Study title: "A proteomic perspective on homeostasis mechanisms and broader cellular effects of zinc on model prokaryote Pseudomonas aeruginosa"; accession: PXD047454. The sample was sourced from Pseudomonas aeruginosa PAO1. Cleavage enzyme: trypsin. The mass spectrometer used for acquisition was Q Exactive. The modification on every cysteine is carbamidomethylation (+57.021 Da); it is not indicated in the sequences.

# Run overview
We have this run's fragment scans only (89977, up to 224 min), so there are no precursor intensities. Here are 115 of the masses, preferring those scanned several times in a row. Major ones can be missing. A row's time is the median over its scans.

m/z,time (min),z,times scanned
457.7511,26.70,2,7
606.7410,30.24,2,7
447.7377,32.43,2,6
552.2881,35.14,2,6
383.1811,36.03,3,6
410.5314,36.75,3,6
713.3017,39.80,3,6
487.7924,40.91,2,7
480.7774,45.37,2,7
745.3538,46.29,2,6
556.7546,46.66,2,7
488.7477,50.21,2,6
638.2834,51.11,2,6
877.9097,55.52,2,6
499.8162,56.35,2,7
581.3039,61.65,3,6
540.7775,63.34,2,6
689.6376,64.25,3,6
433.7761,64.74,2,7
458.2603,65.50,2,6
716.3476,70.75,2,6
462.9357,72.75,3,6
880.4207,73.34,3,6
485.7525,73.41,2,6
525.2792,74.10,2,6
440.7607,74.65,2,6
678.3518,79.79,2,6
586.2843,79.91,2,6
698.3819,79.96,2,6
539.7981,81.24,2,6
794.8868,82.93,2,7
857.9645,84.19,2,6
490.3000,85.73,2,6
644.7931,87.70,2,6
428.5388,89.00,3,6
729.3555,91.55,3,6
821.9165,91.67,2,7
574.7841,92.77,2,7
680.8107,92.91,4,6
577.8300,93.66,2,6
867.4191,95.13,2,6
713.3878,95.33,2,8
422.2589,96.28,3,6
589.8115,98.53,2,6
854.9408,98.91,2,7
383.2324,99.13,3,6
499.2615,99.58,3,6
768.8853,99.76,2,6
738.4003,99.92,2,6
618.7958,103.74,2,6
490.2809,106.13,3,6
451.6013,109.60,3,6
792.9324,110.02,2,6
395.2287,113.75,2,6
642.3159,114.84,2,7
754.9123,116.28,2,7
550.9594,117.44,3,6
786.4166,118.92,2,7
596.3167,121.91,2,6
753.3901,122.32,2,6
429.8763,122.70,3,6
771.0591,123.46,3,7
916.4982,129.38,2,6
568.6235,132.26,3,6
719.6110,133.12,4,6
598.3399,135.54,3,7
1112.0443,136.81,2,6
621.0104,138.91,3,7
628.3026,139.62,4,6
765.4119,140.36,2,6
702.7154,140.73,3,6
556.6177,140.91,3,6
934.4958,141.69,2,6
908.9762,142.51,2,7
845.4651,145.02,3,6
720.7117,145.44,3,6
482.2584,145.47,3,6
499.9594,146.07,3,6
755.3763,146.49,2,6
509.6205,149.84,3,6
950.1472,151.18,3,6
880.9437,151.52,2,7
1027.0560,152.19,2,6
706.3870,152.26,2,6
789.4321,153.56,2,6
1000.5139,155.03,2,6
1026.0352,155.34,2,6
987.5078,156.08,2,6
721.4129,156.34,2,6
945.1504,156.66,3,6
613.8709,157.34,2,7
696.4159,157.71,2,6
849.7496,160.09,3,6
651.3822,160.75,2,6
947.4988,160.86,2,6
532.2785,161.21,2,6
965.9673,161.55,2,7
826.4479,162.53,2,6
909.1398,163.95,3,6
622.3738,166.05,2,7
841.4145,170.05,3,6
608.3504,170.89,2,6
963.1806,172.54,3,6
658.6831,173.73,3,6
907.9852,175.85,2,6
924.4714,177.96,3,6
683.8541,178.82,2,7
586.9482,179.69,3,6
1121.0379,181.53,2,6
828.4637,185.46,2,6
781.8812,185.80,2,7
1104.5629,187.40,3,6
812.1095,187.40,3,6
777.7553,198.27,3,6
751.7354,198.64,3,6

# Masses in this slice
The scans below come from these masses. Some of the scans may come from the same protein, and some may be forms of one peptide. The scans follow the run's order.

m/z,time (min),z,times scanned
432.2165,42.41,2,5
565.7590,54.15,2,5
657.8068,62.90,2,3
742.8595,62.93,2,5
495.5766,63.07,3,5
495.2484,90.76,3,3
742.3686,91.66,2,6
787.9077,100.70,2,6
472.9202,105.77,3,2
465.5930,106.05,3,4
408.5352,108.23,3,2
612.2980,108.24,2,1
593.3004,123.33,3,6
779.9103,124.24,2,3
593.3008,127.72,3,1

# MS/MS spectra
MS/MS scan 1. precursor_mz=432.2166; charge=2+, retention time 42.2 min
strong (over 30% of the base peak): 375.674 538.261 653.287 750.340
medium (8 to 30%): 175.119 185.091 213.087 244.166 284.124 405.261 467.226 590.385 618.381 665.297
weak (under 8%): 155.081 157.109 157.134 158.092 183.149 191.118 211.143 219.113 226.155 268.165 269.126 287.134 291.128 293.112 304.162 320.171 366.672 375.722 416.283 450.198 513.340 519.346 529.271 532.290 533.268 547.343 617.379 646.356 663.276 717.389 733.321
ID: IPDAYER
Estimated confidence: 0.99
Close rivals: none
Fragment matches: {"y_1-H2O": 157.109, "y_1-NH3": 158.092, "y_1": 175.119, "a_2": 183.149, "PD-CO internal": 185.091, "b_2": 211.143, "PD internal": 213.087, "PDA internal": 284.124, "y_2-NH3": 287.134, "YE internal": 293.112, "y_2": 304.162, "y_6-H2O++": 366.672, "y_6++": 375.674, "y_3-NH3": 450.198, "y_3": 467.226, "y_4": 538.261, "y_5": 653.287, "y_6-NH3": 733.321, "y_6": 750.340}

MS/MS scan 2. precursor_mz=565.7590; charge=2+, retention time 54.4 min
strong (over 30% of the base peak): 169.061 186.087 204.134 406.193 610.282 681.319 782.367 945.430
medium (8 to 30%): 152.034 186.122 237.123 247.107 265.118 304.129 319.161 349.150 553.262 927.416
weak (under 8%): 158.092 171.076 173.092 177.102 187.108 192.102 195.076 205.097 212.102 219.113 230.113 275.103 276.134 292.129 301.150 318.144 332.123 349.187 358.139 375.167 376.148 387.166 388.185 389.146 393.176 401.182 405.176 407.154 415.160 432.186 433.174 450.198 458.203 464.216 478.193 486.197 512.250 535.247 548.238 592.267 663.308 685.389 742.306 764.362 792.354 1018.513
ID: GQYTAGFSDGK
Estimated confidence: 0.99
Close rivals: none
Fragment matches: {"a_2": 158.092, "b_2-NH3": 169.061, "TA internal": 173.092, "GF-CO internal": 177.102, "b_2": 186.087, "y_2-H2O": 186.122, "y_2-NH3": 187.108, "y_2": 204.134, "GF internal": 205.097, "TAG-H2O internal": 212.102, "TAG internal": 230.113, "YT-CO internal": 237.123, "YT-H2O internal": 247.107, "YT internal": 265.118, "AGF internal": 276.134, "QY internal": 292.129, "y_3-H2O": 301.150, "y_3": 319.161, "b_3-NH3": 332.123, "b_3": 349.150, "QYT-H2O internal": 375.167, "y_4-H2O": 388.185, "QYT internal": 393.176, "y_4": 406.193, "GFSD internal": 407.154, "b_4-H2O": 432.186, "b_4-NH3": 433.174, "b_4": 450.198, "y_9-H2O++": 464.216, "y_5-H2O": 535.247, "y_5": 553.262, "y_6-H2O": 592.267, "y_6": 610.282, "y_7-H2O": 663.308, "y_7": 681.319, "y_8-H2O": 764.362, "y_8": 782.367, "y_9-H2O": 927.416, "y_9": 945.430}

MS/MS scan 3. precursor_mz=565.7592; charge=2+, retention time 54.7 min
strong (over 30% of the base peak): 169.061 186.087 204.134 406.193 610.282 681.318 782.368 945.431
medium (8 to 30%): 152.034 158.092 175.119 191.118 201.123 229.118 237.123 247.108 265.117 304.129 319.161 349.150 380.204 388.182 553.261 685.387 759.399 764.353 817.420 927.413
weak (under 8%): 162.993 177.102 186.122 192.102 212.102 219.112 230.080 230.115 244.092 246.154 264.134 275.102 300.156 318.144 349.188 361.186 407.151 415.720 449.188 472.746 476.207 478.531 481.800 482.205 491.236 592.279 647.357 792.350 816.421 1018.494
Same precursor as scan 2 and at about the same time. Shared peaks include scan 2's y_2, y_3, y_4, y_5, y_6, y_7, y_8 and y_9.
ID: GQYTAGFSDGK
Estimated confidence: 0.99
Close rivals: none
Fragment matches: {"a_2": 158.092, "b_2-NH3": 169.061, "b_2": 186.087, "y_2-H2O": 186.122, "y_2": 204.134, "TAG-H2O internal": 212.102, "TAG internal": 230.115, "YT-CO internal": 237.123, "YT-H2O internal": 247.108, "YT internal": 265.117, "y_3": 319.161, "b_3": 349.150, "y_4-H2O": 388.182, "y_4": 406.193, "y_5": 553.261, "y_6": 610.282, "y_7": 681.318, "y_8-H2O": 764.353, "y_8": 782.368, "y_9-H2O": 927.413, "y_9": 945.431}

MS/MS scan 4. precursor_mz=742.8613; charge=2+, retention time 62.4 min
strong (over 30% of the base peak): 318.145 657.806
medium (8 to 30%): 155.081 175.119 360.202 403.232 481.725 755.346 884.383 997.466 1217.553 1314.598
ID: AVPGYLEEEHANR
Estimated confidence: 0.99
Close rivals: none
Fragment matches: {"PG internal": 155.081, "y_1": 175.119, "PGY internal": 318.145, "y_3": 360.202, "y_11++": 657.806, "y_6": 755.346, "y_7": 884.383, "y_8": 997.466, "y_10": 1217.553, "y_11": 1314.598}

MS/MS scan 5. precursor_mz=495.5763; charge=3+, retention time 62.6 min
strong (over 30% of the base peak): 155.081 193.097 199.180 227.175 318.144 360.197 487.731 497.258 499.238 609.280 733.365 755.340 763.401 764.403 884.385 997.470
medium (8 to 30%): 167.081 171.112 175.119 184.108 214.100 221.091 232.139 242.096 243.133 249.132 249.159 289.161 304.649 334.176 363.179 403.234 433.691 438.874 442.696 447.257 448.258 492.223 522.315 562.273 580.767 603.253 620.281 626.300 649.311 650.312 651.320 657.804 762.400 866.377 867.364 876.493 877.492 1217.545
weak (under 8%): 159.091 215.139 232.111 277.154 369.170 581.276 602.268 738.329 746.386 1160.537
The same neutral mass as scan 4, at another charge and at about the same time. Recurring here: scan 4's y_1, y_3, y_6, y_7, y_8, y_10 and y_11++.
ID: AVPGYLEEEHANR
Estimated confidence: 0.99
Close rivals: none
Fragment matches: {"b_2": 171.112, "y_1": 175.119, "y_4++": 249.132, "y_2": 289.161, "y_5-H2O++": 304.649, "PGY internal": 318.144, "GYL internal": 334.176, "y_3": 360.197, "y_6-H2O++": 369.170, "y_7-H2O++": 433.691, "y_11+++": 438.874, "y_7++": 442.696, "y_4": 497.258, "y_8++": 499.238, "y_9++": 580.767, "y_10++": 609.280, "y_5": 626.300, "y_11++": 657.804, "y_6": 755.340, "y_7-H2O": 866.377, "y_7-NH3": 867.364, "y_7": 884.385, "y_8": 997.470, "y_9": 1160.537, "y_10": 1217.545}

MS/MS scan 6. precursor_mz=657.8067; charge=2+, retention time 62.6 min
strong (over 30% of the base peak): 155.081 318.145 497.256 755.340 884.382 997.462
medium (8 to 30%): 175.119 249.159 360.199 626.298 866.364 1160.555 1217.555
Compared with scan 5, this peptide measures about 170.11 Da lighter. The peaks in common include scan 5's y_1, y_3, y_4, y_5, y_6, y_7, y_8 and y_10.
ID: PGYLEEEHANR
Estimated confidence: 0.99
Close rivals: none
Fragment matches: {"b_2": 155.081, "y_1": 175.119, "b_3": 318.145, "y_3": 360.199, "y_4": 497.256, "y_5": 626.298, "y_6": 755.340, "y_7-H2O": 866.364, "y_7": 884.382, "y_8": 997.462, "y_10": 1217.555}

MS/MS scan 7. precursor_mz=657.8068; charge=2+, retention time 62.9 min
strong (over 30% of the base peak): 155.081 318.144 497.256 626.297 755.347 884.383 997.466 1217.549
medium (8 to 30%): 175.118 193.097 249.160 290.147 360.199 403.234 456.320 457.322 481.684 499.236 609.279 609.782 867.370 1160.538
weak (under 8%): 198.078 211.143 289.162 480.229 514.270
Same precursor as scan 6 and at about the same time. Recurring here: scan 6's y_1, y_3, y_4, y_5, y_6, y_7, y_8 and y_10.
ID: PGYLEEEHANR
Estimated confidence: 0.99
Close rivals: none
Fragment matches: {"b_2": 155.081, "y_1": 175.118, "y_2": 289.162, "a_3": 290.147, "b_3": 318.144, "y_3": 360.199, "y_4-NH3": 480.229, "y_4": 497.256, "y_8++": 499.236, "y_10++": 609.279, "y_5": 626.297, "y_6": 755.347, "y_7": 884.383, "y_8": 997.466, "y_9": 1160.538, "y_10": 1217.549}

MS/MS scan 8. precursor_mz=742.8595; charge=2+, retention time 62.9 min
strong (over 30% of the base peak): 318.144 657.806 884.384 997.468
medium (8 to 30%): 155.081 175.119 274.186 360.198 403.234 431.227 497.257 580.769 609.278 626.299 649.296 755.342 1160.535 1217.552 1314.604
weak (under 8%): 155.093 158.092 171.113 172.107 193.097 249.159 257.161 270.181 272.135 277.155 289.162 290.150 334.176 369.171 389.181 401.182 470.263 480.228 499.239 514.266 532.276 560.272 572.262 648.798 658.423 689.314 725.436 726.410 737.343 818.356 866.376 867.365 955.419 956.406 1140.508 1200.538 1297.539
The same neutral mass as scan 5, at another charge and at about the same time. Recurring here: that scan's y_7, y_8, y_8++, y_9, y_9++, y_10, y_10++ and y_11++.
ID: AVPGYLEEEHANR
Estimated confidence: 0.99
Close rivals: none
Fragment matches: {"PG internal": 155.081, "y_1-NH3": 158.092, "b_2": 171.113, "y_1": 175.119, "YL-CO internal": 249.159, "y_2-NH3": 272.135, "YL internal": 277.155, "y_2": 289.162, "PGY internal": 318.144, "GYL internal": 334.176, "y_3": 360.198, "y_6-H2O++": 369.171, "PGYL internal": 431.227, "y_4-NH3": 480.228, "y_4": 497.257, "y_8++": 499.239, "PGYLE internal": 560.272, "y_9++": 580.769, "y_10++": 609.278, "y_5": 626.299, "y_11-H2O++": 648.798, "y_11-NH3++": 649.296, "y_11++": 657.806, "PGYLEE internal": 689.314, "y_6": 755.342, "y_7-H2O": 866.376, "y_7-NH3": 867.365, "y_7": 884.384, "y_8": 997.468, "y_9": 1160.535, "y_10": 1217.552, "y_11": 1314.604}

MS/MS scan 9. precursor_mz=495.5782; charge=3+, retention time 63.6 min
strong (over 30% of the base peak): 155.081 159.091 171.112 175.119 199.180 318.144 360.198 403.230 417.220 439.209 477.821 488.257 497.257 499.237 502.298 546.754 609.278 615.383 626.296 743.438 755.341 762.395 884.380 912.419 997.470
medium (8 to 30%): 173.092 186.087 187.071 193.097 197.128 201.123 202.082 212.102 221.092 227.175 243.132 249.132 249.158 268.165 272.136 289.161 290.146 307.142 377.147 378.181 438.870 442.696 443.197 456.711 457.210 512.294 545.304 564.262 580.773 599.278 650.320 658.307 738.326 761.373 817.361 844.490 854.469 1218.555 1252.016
The same neutral mass as scan 4, at another charge. Shared peaks include scan 4's y_1, y_3, y_6, y_7 and y_8.
ID: AVPGYLEEEHANR
Estimated confidence: 0.90
Close rivals: none
Fragment matches: {"b_2": 171.112, "y_1": 175.119, "y_4++": 249.132, "b_3": 268.165, "y_2-NH3": 272.136, "y_2": 289.161, "PGY internal": 318.144, "y_3": 360.198, "y_11+++": 438.870, "y_7++": 442.696, "y_7++ isotope": 443.197, "y_4": 497.257, "y_8++": 499.237, "y_9++": 580.773, "y_10++": 609.278, "y_5": 626.296, "y_6": 755.341, "y_7": 884.380, "y_8": 997.470}

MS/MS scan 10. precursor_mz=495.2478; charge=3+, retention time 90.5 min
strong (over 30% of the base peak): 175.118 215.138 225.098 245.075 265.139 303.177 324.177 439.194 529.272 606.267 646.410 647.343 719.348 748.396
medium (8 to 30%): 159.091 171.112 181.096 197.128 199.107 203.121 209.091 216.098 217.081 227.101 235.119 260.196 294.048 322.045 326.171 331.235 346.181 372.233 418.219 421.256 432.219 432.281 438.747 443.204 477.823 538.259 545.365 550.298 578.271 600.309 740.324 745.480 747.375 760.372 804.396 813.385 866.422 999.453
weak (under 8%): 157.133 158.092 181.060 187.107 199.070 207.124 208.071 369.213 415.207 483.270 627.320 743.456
ID: EPPHYIFAPEQR
Estimated confidence: 0.99
Close rivals: none
Fragment matches: {"y_1-NH3": 158.092, "y_1": 175.118, "a_2": 199.107, "b_2-H2O": 209.091, "b_2": 227.101, "y_4++": 265.139, "y_2": 303.177, "y_3": 432.219, "b_4-H2O": 443.204, "y_4": 529.272, "y_5": 600.309, "b_5-H2O": 606.267, "b_6-H2O": 719.348, "y_6": 747.375, "b_7-H2O": 866.422}
Another precursor seems to contribute: SHVDVSDPTLTALK (3+), giving b_2 225.098, y_2 260.196, y_3 331.235, y_4 432.281, b_4 439.194, b_5 538.259, y_5 545.365, y_6 646.410, b_7 740.324

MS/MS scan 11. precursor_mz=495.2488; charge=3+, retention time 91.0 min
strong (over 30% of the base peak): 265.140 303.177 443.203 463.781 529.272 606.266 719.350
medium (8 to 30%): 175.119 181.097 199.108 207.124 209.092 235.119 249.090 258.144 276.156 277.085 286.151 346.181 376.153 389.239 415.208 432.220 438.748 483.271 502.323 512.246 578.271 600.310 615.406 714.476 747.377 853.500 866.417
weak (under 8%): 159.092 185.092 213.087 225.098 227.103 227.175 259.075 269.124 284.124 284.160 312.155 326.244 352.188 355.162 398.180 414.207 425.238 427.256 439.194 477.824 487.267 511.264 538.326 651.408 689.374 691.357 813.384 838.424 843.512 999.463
The same precursor as scan 10. Shared peaks include scan 10's b_2, y_1, y_2, y_3, y_4, y_4++, y_5 and y_6.
ID: EPPHYIFAPEQR
Estimated confidence: 0.99
Close rivals: none
Fragment matches: {"y_1": 175.119, "a_2": 199.108, "PH-CO internal": 207.124, "b_2-H2O": 209.092, "b_2": 227.103, "PH internal": 235.119, "y_4++": 265.140, "y_2-NH3": 286.151, "y_2": 303.177, "PEQ internal": 355.162, "PHY internal": 398.180, "y_3-H2O": 414.207, "y_3": 432.220, "b_4-H2O": 443.203, "y_4-H2O": 511.264, "y_4-NH3": 512.246, "y_4": 529.272, "y_5": 600.310, "b_5-H2O": 606.266, "b_6-H2O": 719.350, "y_6": 747.377, "b_7-H2O": 866.417}

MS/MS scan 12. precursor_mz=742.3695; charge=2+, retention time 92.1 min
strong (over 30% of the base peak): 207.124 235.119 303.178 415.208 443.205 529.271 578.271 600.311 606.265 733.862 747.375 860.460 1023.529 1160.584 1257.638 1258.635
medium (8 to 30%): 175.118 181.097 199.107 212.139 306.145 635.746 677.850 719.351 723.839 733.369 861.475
The same neutral mass as scan 11, in a different charge state. Shared peaks include scan 11's y_1, y_2, y_4, y_5 and y_6.
ID: EPPHYIFAPEQR
Estimated confidence: 0.99
Close rivals: none
Fragment matches: {"y_1": 175.118, "a_2": 199.107, "PH-CO internal": 207.124, "PH internal": 235.119, "y_2": 303.178, "b_3-H2O": 306.145, "b_4-H2O": 443.205, "y_4": 529.271, "y_5": 600.311, "b_5-H2O": 606.265, "y_11++": 677.850, "b_6-H2O": 719.351, "p-H2O++": 733.369, "p-NH3++": 733.862, "y_6": 747.375, "y_7": 860.460, "y_8": 1023.529, "y_9": 1160.584, "y_10": 1257.638, "y_10 isotope": 1258.635}

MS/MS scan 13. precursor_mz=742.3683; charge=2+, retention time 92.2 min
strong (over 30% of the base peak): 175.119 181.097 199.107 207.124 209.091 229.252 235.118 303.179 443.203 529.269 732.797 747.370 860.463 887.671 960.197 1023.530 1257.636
Same neutral mass as scan 10, in a different charge state, but 2 min later. The peaks in common include that scan's y_1, y_2, y_4 and y_6.
ID: EPPHYIFAPEQR
Estimated confidence: 0.99
Close rivals: none
Fragment matches: {"y_1": 175.119, "a_2": 199.107, "PH-CO internal": 207.124, "b_2-H2O": 209.091, "PH internal": 235.118, "y_2": 303.179, "b_4-H2O": 443.203, "y_4": 529.269, "y_6": 747.370, "y_7": 860.463, "y_8": 1023.530, "y_10": 1257.636}

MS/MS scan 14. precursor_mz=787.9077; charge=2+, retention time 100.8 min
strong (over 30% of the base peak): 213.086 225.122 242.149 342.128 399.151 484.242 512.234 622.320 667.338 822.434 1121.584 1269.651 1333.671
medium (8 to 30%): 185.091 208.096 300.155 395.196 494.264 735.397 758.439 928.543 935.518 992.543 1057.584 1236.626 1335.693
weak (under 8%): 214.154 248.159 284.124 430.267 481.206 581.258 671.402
ID: LQPDEGISLQVM[Oxidation]TK
Estimated confidence: 0.99
Close rivals: none
Fragment matches: {"PD-CO internal": 185.091, "PD internal": 213.086, "a_2": 214.154, "b_2-NH3": 225.122, "b_2": 242.149, "y_2": 248.159, "EGI internal": 300.155, "PDE internal": 342.128, "y_3": 395.196, "PDEG internal": 399.151, "y_4-CH4SO": 430.267, "y_4": 494.264, "PDEGI internal": 512.234, "y_5": 622.320, "y_12++": 667.338, "y_6-CH4SO": 671.402, "y_6": 735.397, "y_7-CH4SO": 758.439, "y_7": 822.434, "y_9-CH4SO": 928.543, "y_8": 935.518, "y_9": 992.543, "y_10-CH4SO": 1057.584, "y_10": 1121.584, "y_11": 1236.626, "y_12": 1333.671}

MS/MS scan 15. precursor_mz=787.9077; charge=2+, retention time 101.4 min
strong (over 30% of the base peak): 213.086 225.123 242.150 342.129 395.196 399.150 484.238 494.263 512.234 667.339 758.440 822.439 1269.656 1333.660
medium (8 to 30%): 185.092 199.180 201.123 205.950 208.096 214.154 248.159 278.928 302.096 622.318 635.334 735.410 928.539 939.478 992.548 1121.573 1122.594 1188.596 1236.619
The same precursor as scan 14. Recurring here: scan 14's y_5, y_6, y_7, y_9, y_10, y_11, y_12 and y_12++.
ID: LQPDEGISLQVM[Oxidation]TK
Estimated confidence: 0.99
Close rivals: none
Fragment matches: {"PD-CO internal": 185.092, "IS internal": 201.123, "PD internal": 213.086, "a_2": 214.154, "b_2-NH3": 225.123, "b_2": 242.150, "y_2": 248.159, "DEG internal": 302.096, "PDE internal": 342.129, "y_3": 395.196, "PDEG internal": 399.150, "y_4": 494.263, "PDEGI internal": 512.234, "y_5": 622.318, "y_12-CH4SO++": 635.334, "y_12++": 667.339, "y_6": 735.410, "y_7-CH4SO": 758.440, "y_7": 822.439, "y_9": 992.548, "y_10": 1121.573, "y_11": 1236.619, "y_12": 1333.660}

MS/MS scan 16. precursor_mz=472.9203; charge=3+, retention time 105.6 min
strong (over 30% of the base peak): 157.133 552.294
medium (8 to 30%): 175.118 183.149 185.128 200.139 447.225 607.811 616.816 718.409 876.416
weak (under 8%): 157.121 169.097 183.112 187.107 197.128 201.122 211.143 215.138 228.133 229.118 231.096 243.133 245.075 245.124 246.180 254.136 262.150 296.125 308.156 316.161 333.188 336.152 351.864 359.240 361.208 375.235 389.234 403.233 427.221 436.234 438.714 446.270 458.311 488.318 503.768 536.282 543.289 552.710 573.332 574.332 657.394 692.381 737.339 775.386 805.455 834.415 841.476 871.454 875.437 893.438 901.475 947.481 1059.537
ID: ALEPIPAEQLASR + a sodium ion in place of a proton (+21.982 Da) (site open)
Estimated confidence: 0.90
Close rivals: none
Fragment matches: {"a_2": 157.133, "PA internal": 169.097, "y_1": 175.118, "PI-CO internal": 183.149, "b_2": 185.128, "PI internal": 211.143, "LE-CO internal": 215.138, "LE internal": 243.133, "y_2-NH3": 245.124, "y_2": 262.150, "y_3-NH3": 316.161, "y_3": 333.188, "y_8-NH3++": 438.714, "y_4": 446.270, "y_8++": 447.225, "y_9++": 503.768, "y_10-H2O++": 543.289, "y_10++": 552.294, "y_5": 574.332, "y_11-H2O++": 607.811, "y_11++": 616.816, "y_8-H2O": 875.437, "y_8-NH3": 876.416, "y_8": 893.438}

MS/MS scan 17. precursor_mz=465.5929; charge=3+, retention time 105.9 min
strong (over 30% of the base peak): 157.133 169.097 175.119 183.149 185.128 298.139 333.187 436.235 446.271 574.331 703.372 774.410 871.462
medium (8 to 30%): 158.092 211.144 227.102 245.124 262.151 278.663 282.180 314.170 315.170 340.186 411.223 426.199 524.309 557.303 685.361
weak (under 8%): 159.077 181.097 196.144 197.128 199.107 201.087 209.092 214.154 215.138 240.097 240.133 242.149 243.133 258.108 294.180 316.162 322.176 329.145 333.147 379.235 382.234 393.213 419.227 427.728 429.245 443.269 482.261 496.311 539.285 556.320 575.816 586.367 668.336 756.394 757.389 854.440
Compared with scan 16, this peptide measures about 21.98 Da lighter. Recurring here: that scan's b_2, y_1, y_2, y_3, y_4 and y_5. Shifted by that mass, divided by the ion's charge: scan 16's y_8 to 871.462, y_8++ to 436.235.
ID: ALEPIPAEQLASR
Estimated confidence: 0.99
Close rivals: none
Fragment matches: {"a_2": 157.133, "y_1-NH3": 158.092, "AS internal": 159.077, "PA internal": 169.097, "y_1": 175.119, "PI-CO internal": 183.149, "b_2": 185.128, "EP-CO internal": 199.107, "AE internal": 201.087, "EP-H2O internal": 209.092, "PI internal": 211.144, "QL-CO internal": 214.154, "LE-CO internal": 215.138, "EP internal": 227.102, "EQ-H2O internal": 240.097, "QL internal": 242.149, "LE internal": 243.133, "y_2-NH3": 245.124, "EQ internal": 258.108, "y_2": 262.151, "y_5-H2O++": 278.663, "IPA internal": 282.180, "PAE internal": 298.139, "b_3": 314.170, "y_3-NH3": 316.162, "LEP-H2O internal": 322.176, "AEQ internal": 329.145, "y_3": 333.187, "LEP internal": 340.186, "PIPA internal": 379.235, "b_4-H2O": 393.213, "b_4": 411.223, "PAEQ internal": 426.199, "y_4-NH3": 429.245, "y_8++": 436.235, "y_4": 446.271, "a_5": 496.311, "b_5": 524.309, "PAEQL internal": 539.285, "y_5-H2O": 556.320, "y_5-NH3": 557.303, "y_5": 574.331, "y_6-H2O": 685.361, "y_6": 703.372, "y_7-H2O": 756.394, "y_7-NH3": 757.389, "y_7": 774.410, "y_8-NH3": 854.440, "y_8": 871.462}

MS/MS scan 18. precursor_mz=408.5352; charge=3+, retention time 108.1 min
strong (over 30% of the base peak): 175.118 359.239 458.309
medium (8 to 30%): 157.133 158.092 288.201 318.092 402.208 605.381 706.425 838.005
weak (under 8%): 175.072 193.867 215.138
ID: DSDAETFVALR
Estimated confidence: 0.99
Close rivals: none
Fragment matches: {"y_1-NH3": 158.092, "a_2": 175.072, "y_1": 175.118, "y_2": 288.201, "b_3": 318.092, "y_3": 359.239, "y_4": 458.309, "y_5": 605.381, "y_6": 706.425}

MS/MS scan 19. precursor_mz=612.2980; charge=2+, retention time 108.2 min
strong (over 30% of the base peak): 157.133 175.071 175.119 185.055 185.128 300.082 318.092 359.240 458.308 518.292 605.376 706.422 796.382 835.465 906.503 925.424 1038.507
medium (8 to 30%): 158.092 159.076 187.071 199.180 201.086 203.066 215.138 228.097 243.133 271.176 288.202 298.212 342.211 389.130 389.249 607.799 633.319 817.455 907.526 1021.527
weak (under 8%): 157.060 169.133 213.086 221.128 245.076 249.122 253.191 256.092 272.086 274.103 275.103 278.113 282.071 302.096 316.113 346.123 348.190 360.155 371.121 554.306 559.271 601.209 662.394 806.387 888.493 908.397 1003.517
The same neutral mass as scan 18, at another charge and at about the same time. Recurring here: scan 18's b_3, y_1, y_2, y_3, y_4, y_5 and y_6.
ID: DSDAETFVALR
Estimated confidence: 0.99
Close rivals: none
Fragment matches: {"y_1-NH3": 158.092, "DA-CO internal": 159.076, "a_2": 175.071, "y_1": 175.119, "b_2-H2O": 185.055, "DA internal": 187.071, "AE internal": 201.086, "b_2": 203.066, "TF-CO internal": 221.128, "TF internal": 249.122, "SDA-H2O internal": 256.092, "y_2-NH3": 271.176, "SDA internal": 274.103, "y_2": 288.202, "b_3-H2O": 300.082, "DAE internal": 316.113, "b_3": 318.092, "y_3-NH3": 342.211, "TFV internal": 348.190, "y_3": 359.240, "b_4-H2O": 371.121, "b_4": 389.130, "y_4": 458.308, "b_6-H2O": 601.209, "y_5": 605.376, "y_6": 706.422, "y_7-H2O": 817.455, "y_7": 835.465, "y_8-H2O": 888.493, "y_8": 906.503, "y_9-H2O": 1003.517, "y_9": 1021.527}
Another precursor seems to contribute: ALIEYDETLR (2+), giving b_2 185.128, b_3 298.212, y_3 389.249, y_4 518.292, y_5 633.319, y_6 796.382, y_7 925.424, y_8 1038.507

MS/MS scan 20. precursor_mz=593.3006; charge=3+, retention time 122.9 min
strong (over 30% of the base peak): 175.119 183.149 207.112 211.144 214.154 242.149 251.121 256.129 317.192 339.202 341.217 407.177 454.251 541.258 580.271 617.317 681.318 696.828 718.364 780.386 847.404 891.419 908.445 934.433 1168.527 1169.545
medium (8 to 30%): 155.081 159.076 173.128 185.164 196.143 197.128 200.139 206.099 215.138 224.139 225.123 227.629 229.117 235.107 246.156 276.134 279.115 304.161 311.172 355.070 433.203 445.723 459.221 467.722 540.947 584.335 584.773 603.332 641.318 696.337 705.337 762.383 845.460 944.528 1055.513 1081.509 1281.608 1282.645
ID: TGPLQLSFSETYHAAR
Estimated confidence: 0.99
Close rivals: none
Fragment matches: {"b_2": 159.076, "y_1": 175.119, "y_4++": 227.629, "y_2": 246.156, "b_3": 256.129, "y_3": 317.192, "PLQ internal": 339.202, "y_4": 454.251, "y_8++": 467.722, "y_9++": 541.258, "y_10++": 584.773, "y_5": 617.317, "y_11++": 641.318, "y_12-H2O++": 696.337, "y_12-NH3++": 696.828, "y_12++": 705.337, "y_6": 718.364, "y_7": 847.404, "y_8": 934.433, "y_9": 1081.509, "y_10": 1168.527, "y_11": 1281.608}
Another precursor seems to contribute: MFQVTFEER (2+), giving b_2 279.115, y_2 304.161, b_3 407.177, y_3 433.203, y_4 580.271, y_5 681.318, y_6 780.386, y_7 908.445, y_8 1055.513

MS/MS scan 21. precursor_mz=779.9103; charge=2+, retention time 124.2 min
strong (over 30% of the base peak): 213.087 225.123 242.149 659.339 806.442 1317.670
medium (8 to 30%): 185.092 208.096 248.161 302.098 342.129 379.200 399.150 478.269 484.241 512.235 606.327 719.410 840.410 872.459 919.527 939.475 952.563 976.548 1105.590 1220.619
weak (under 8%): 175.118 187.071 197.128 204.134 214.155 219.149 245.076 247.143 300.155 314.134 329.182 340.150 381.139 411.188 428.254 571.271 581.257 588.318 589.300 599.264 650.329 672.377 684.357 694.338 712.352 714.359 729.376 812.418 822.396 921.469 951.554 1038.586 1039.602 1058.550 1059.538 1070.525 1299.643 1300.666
Against scan 14, this peptide measures about 15.99 Da lighter. Recurring here: scan 14's b_2 and y_2. Moved by the same mass: scan 14's y_3 to 379.200, y_4 to 478.269, y_5 to 606.327, y_6 to 719.410, y_7 to 806.442.
ID: LQPDEGISLQVMTK
Estimated confidence: 0.99
Close rivals: none
Fragment matches: {"PD-CO internal": 185.092, "EG internal": 187.071, "PD internal": 213.087, "a_2": 214.155, "b_2-NH3": 225.123, "b_2": 242.149, "DE internal": 245.076, "y_2": 248.161, "EGI internal": 300.155, "DEG internal": 302.098, "SLQ internal": 329.182, "PDE internal": 342.129, "y_3": 379.200, "PDEG internal": 399.150, "y_4": 478.269, "PDEGI internal": 512.235, "y_5-H2O": 588.318, "y_5-NH3": 589.300, "PDEGIS internal": 599.264, "y_5": 606.327, "y_12-H2O++": 650.329, "y_12++": 659.339, "y_13-H2O++": 714.359, "y_6": 719.410, "y_7": 806.442, "a_8": 812.418, "b_8-H2O": 822.396, "b_8": 840.410, "y_8": 919.527, "y_9": 976.548, "y_10": 1105.590, "y_11": 1220.619, "y_12": 1317.670}

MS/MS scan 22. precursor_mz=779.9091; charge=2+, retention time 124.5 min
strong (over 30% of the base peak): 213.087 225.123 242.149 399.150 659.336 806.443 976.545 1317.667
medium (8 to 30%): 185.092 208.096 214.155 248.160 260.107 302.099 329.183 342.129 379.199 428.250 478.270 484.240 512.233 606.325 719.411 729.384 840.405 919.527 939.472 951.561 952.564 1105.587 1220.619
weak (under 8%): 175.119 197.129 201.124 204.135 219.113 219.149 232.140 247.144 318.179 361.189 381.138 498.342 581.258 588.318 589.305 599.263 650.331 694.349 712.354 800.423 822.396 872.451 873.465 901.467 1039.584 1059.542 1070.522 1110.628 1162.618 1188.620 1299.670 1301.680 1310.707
Same precursor as scan 21 and at about the same time. Recurring here: scan 21's y_6, y_7, y_8, y_9, y_10, y_11, y_12 and y_12++.
ID: LQPDEGISLQVMTK
Estimated confidence: 0.99
Close rivals: none
Fragment matches: {"PD-CO internal": 185.092, "IS internal": 201.124, "PD internal": 213.087, "a_2": 214.155, "b_2-NH3": 225.123, "b_2": 242.149, "y_2": 248.160, "DEG internal": 302.099, "SLQ internal": 329.183, "PDE internal": 342.129, "y_3-H2O": 361.189, "y_3": 379.199, "PDEG internal": 399.150, "SLQV internal": 428.250, "y_4": 478.270, "PDEGI internal": 512.233, "y_5-H2O": 588.318, "y_5-NH3": 589.305, "PDEGIS internal": 599.263, "y_5": 606.325, "y_12-H2O++": 650.331, "y_12++": 659.336, "y_6": 719.411, "y_7": 806.443, "b_8-H2O": 822.396, "b_8": 840.405, "y_8": 919.527, "y_9": 976.545, "y_10": 1105.587, "b_11-H2O": 1162.618, "y_11": 1220.619, "y_12-H2O": 1299.670, "y_12": 1317.667}
Another precursor seems to contribute: MQLSSLTAVSPVDGR (2+), giving y_1 175.119, y_2 232.140, b_2 260.107, y_7 729.384, y_8 800.423, y_9 901.467, y_12 1188.620

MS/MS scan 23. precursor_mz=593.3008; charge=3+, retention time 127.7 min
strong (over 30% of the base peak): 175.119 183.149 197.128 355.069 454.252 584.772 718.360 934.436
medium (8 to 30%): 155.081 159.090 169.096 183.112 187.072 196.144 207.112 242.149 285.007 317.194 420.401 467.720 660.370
Same precursor as scan 20, but 5 min later. Recurring here: scan 20's y_1, y_3, y_4, y_6, y_8, y_8++ and y_10++.
ID: TGPLQLSFSETYHAAR
Estimated confidence: 0.90
Close rivals: none
Fragment matches: {"GP internal": 155.081, "y_1": 175.119, "LQ internal": 242.149, "y_3": 317.194, "y_4": 454.252, "y_8++": 467.720, "y_10++": 584.772, "y_6": 718.360, "y_8": 934.436}

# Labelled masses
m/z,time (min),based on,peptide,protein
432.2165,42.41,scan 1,IPDAYER,zwf
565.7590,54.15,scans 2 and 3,GQYTAGFSDGK,zwf
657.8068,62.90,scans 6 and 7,PGYLEEEHANR,zwf
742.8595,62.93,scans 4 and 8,AVPGYLEEEHANR,zwf
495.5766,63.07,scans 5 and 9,AVPGYLEEEHANR,zwf
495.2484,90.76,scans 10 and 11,EPPHYIFAPEQR,zwf
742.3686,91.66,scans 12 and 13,EPPHYIFAPEQR,zwf
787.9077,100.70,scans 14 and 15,LQPDEGISLQVM[Oxidation]TK,zwf
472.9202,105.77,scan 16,"ALEPIPAEQLASR plus a sodium ion in place of a proton (+21.982 Da), site not determined",zwf
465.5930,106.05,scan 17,ALEPIPAEQLASR,zwf
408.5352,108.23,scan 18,DSDAETFVALR,zwf
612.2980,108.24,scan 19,DSDAETFVALR,zwf
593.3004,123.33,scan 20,TGPLQLSFSETYHAAR,zwf
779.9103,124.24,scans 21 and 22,LQPDEGISLQVMTK,zwf
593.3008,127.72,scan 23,TGPLQLSFSETYHAAR,zwf

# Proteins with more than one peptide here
- Scans 1, 2, 3, 4, 5, 6, 7, 8, 9, 10, 11, 12, 13, 14, 15, 16, 17, 18, 19, 20, 21, 22 and 23: 9 peptides of Glucose-6-phosphate 1-dehydrogenase (zwf, O68282). These scans cover residues 268-280, 284-318, 352-363, 374-387 and 399-421 of its 489 residues.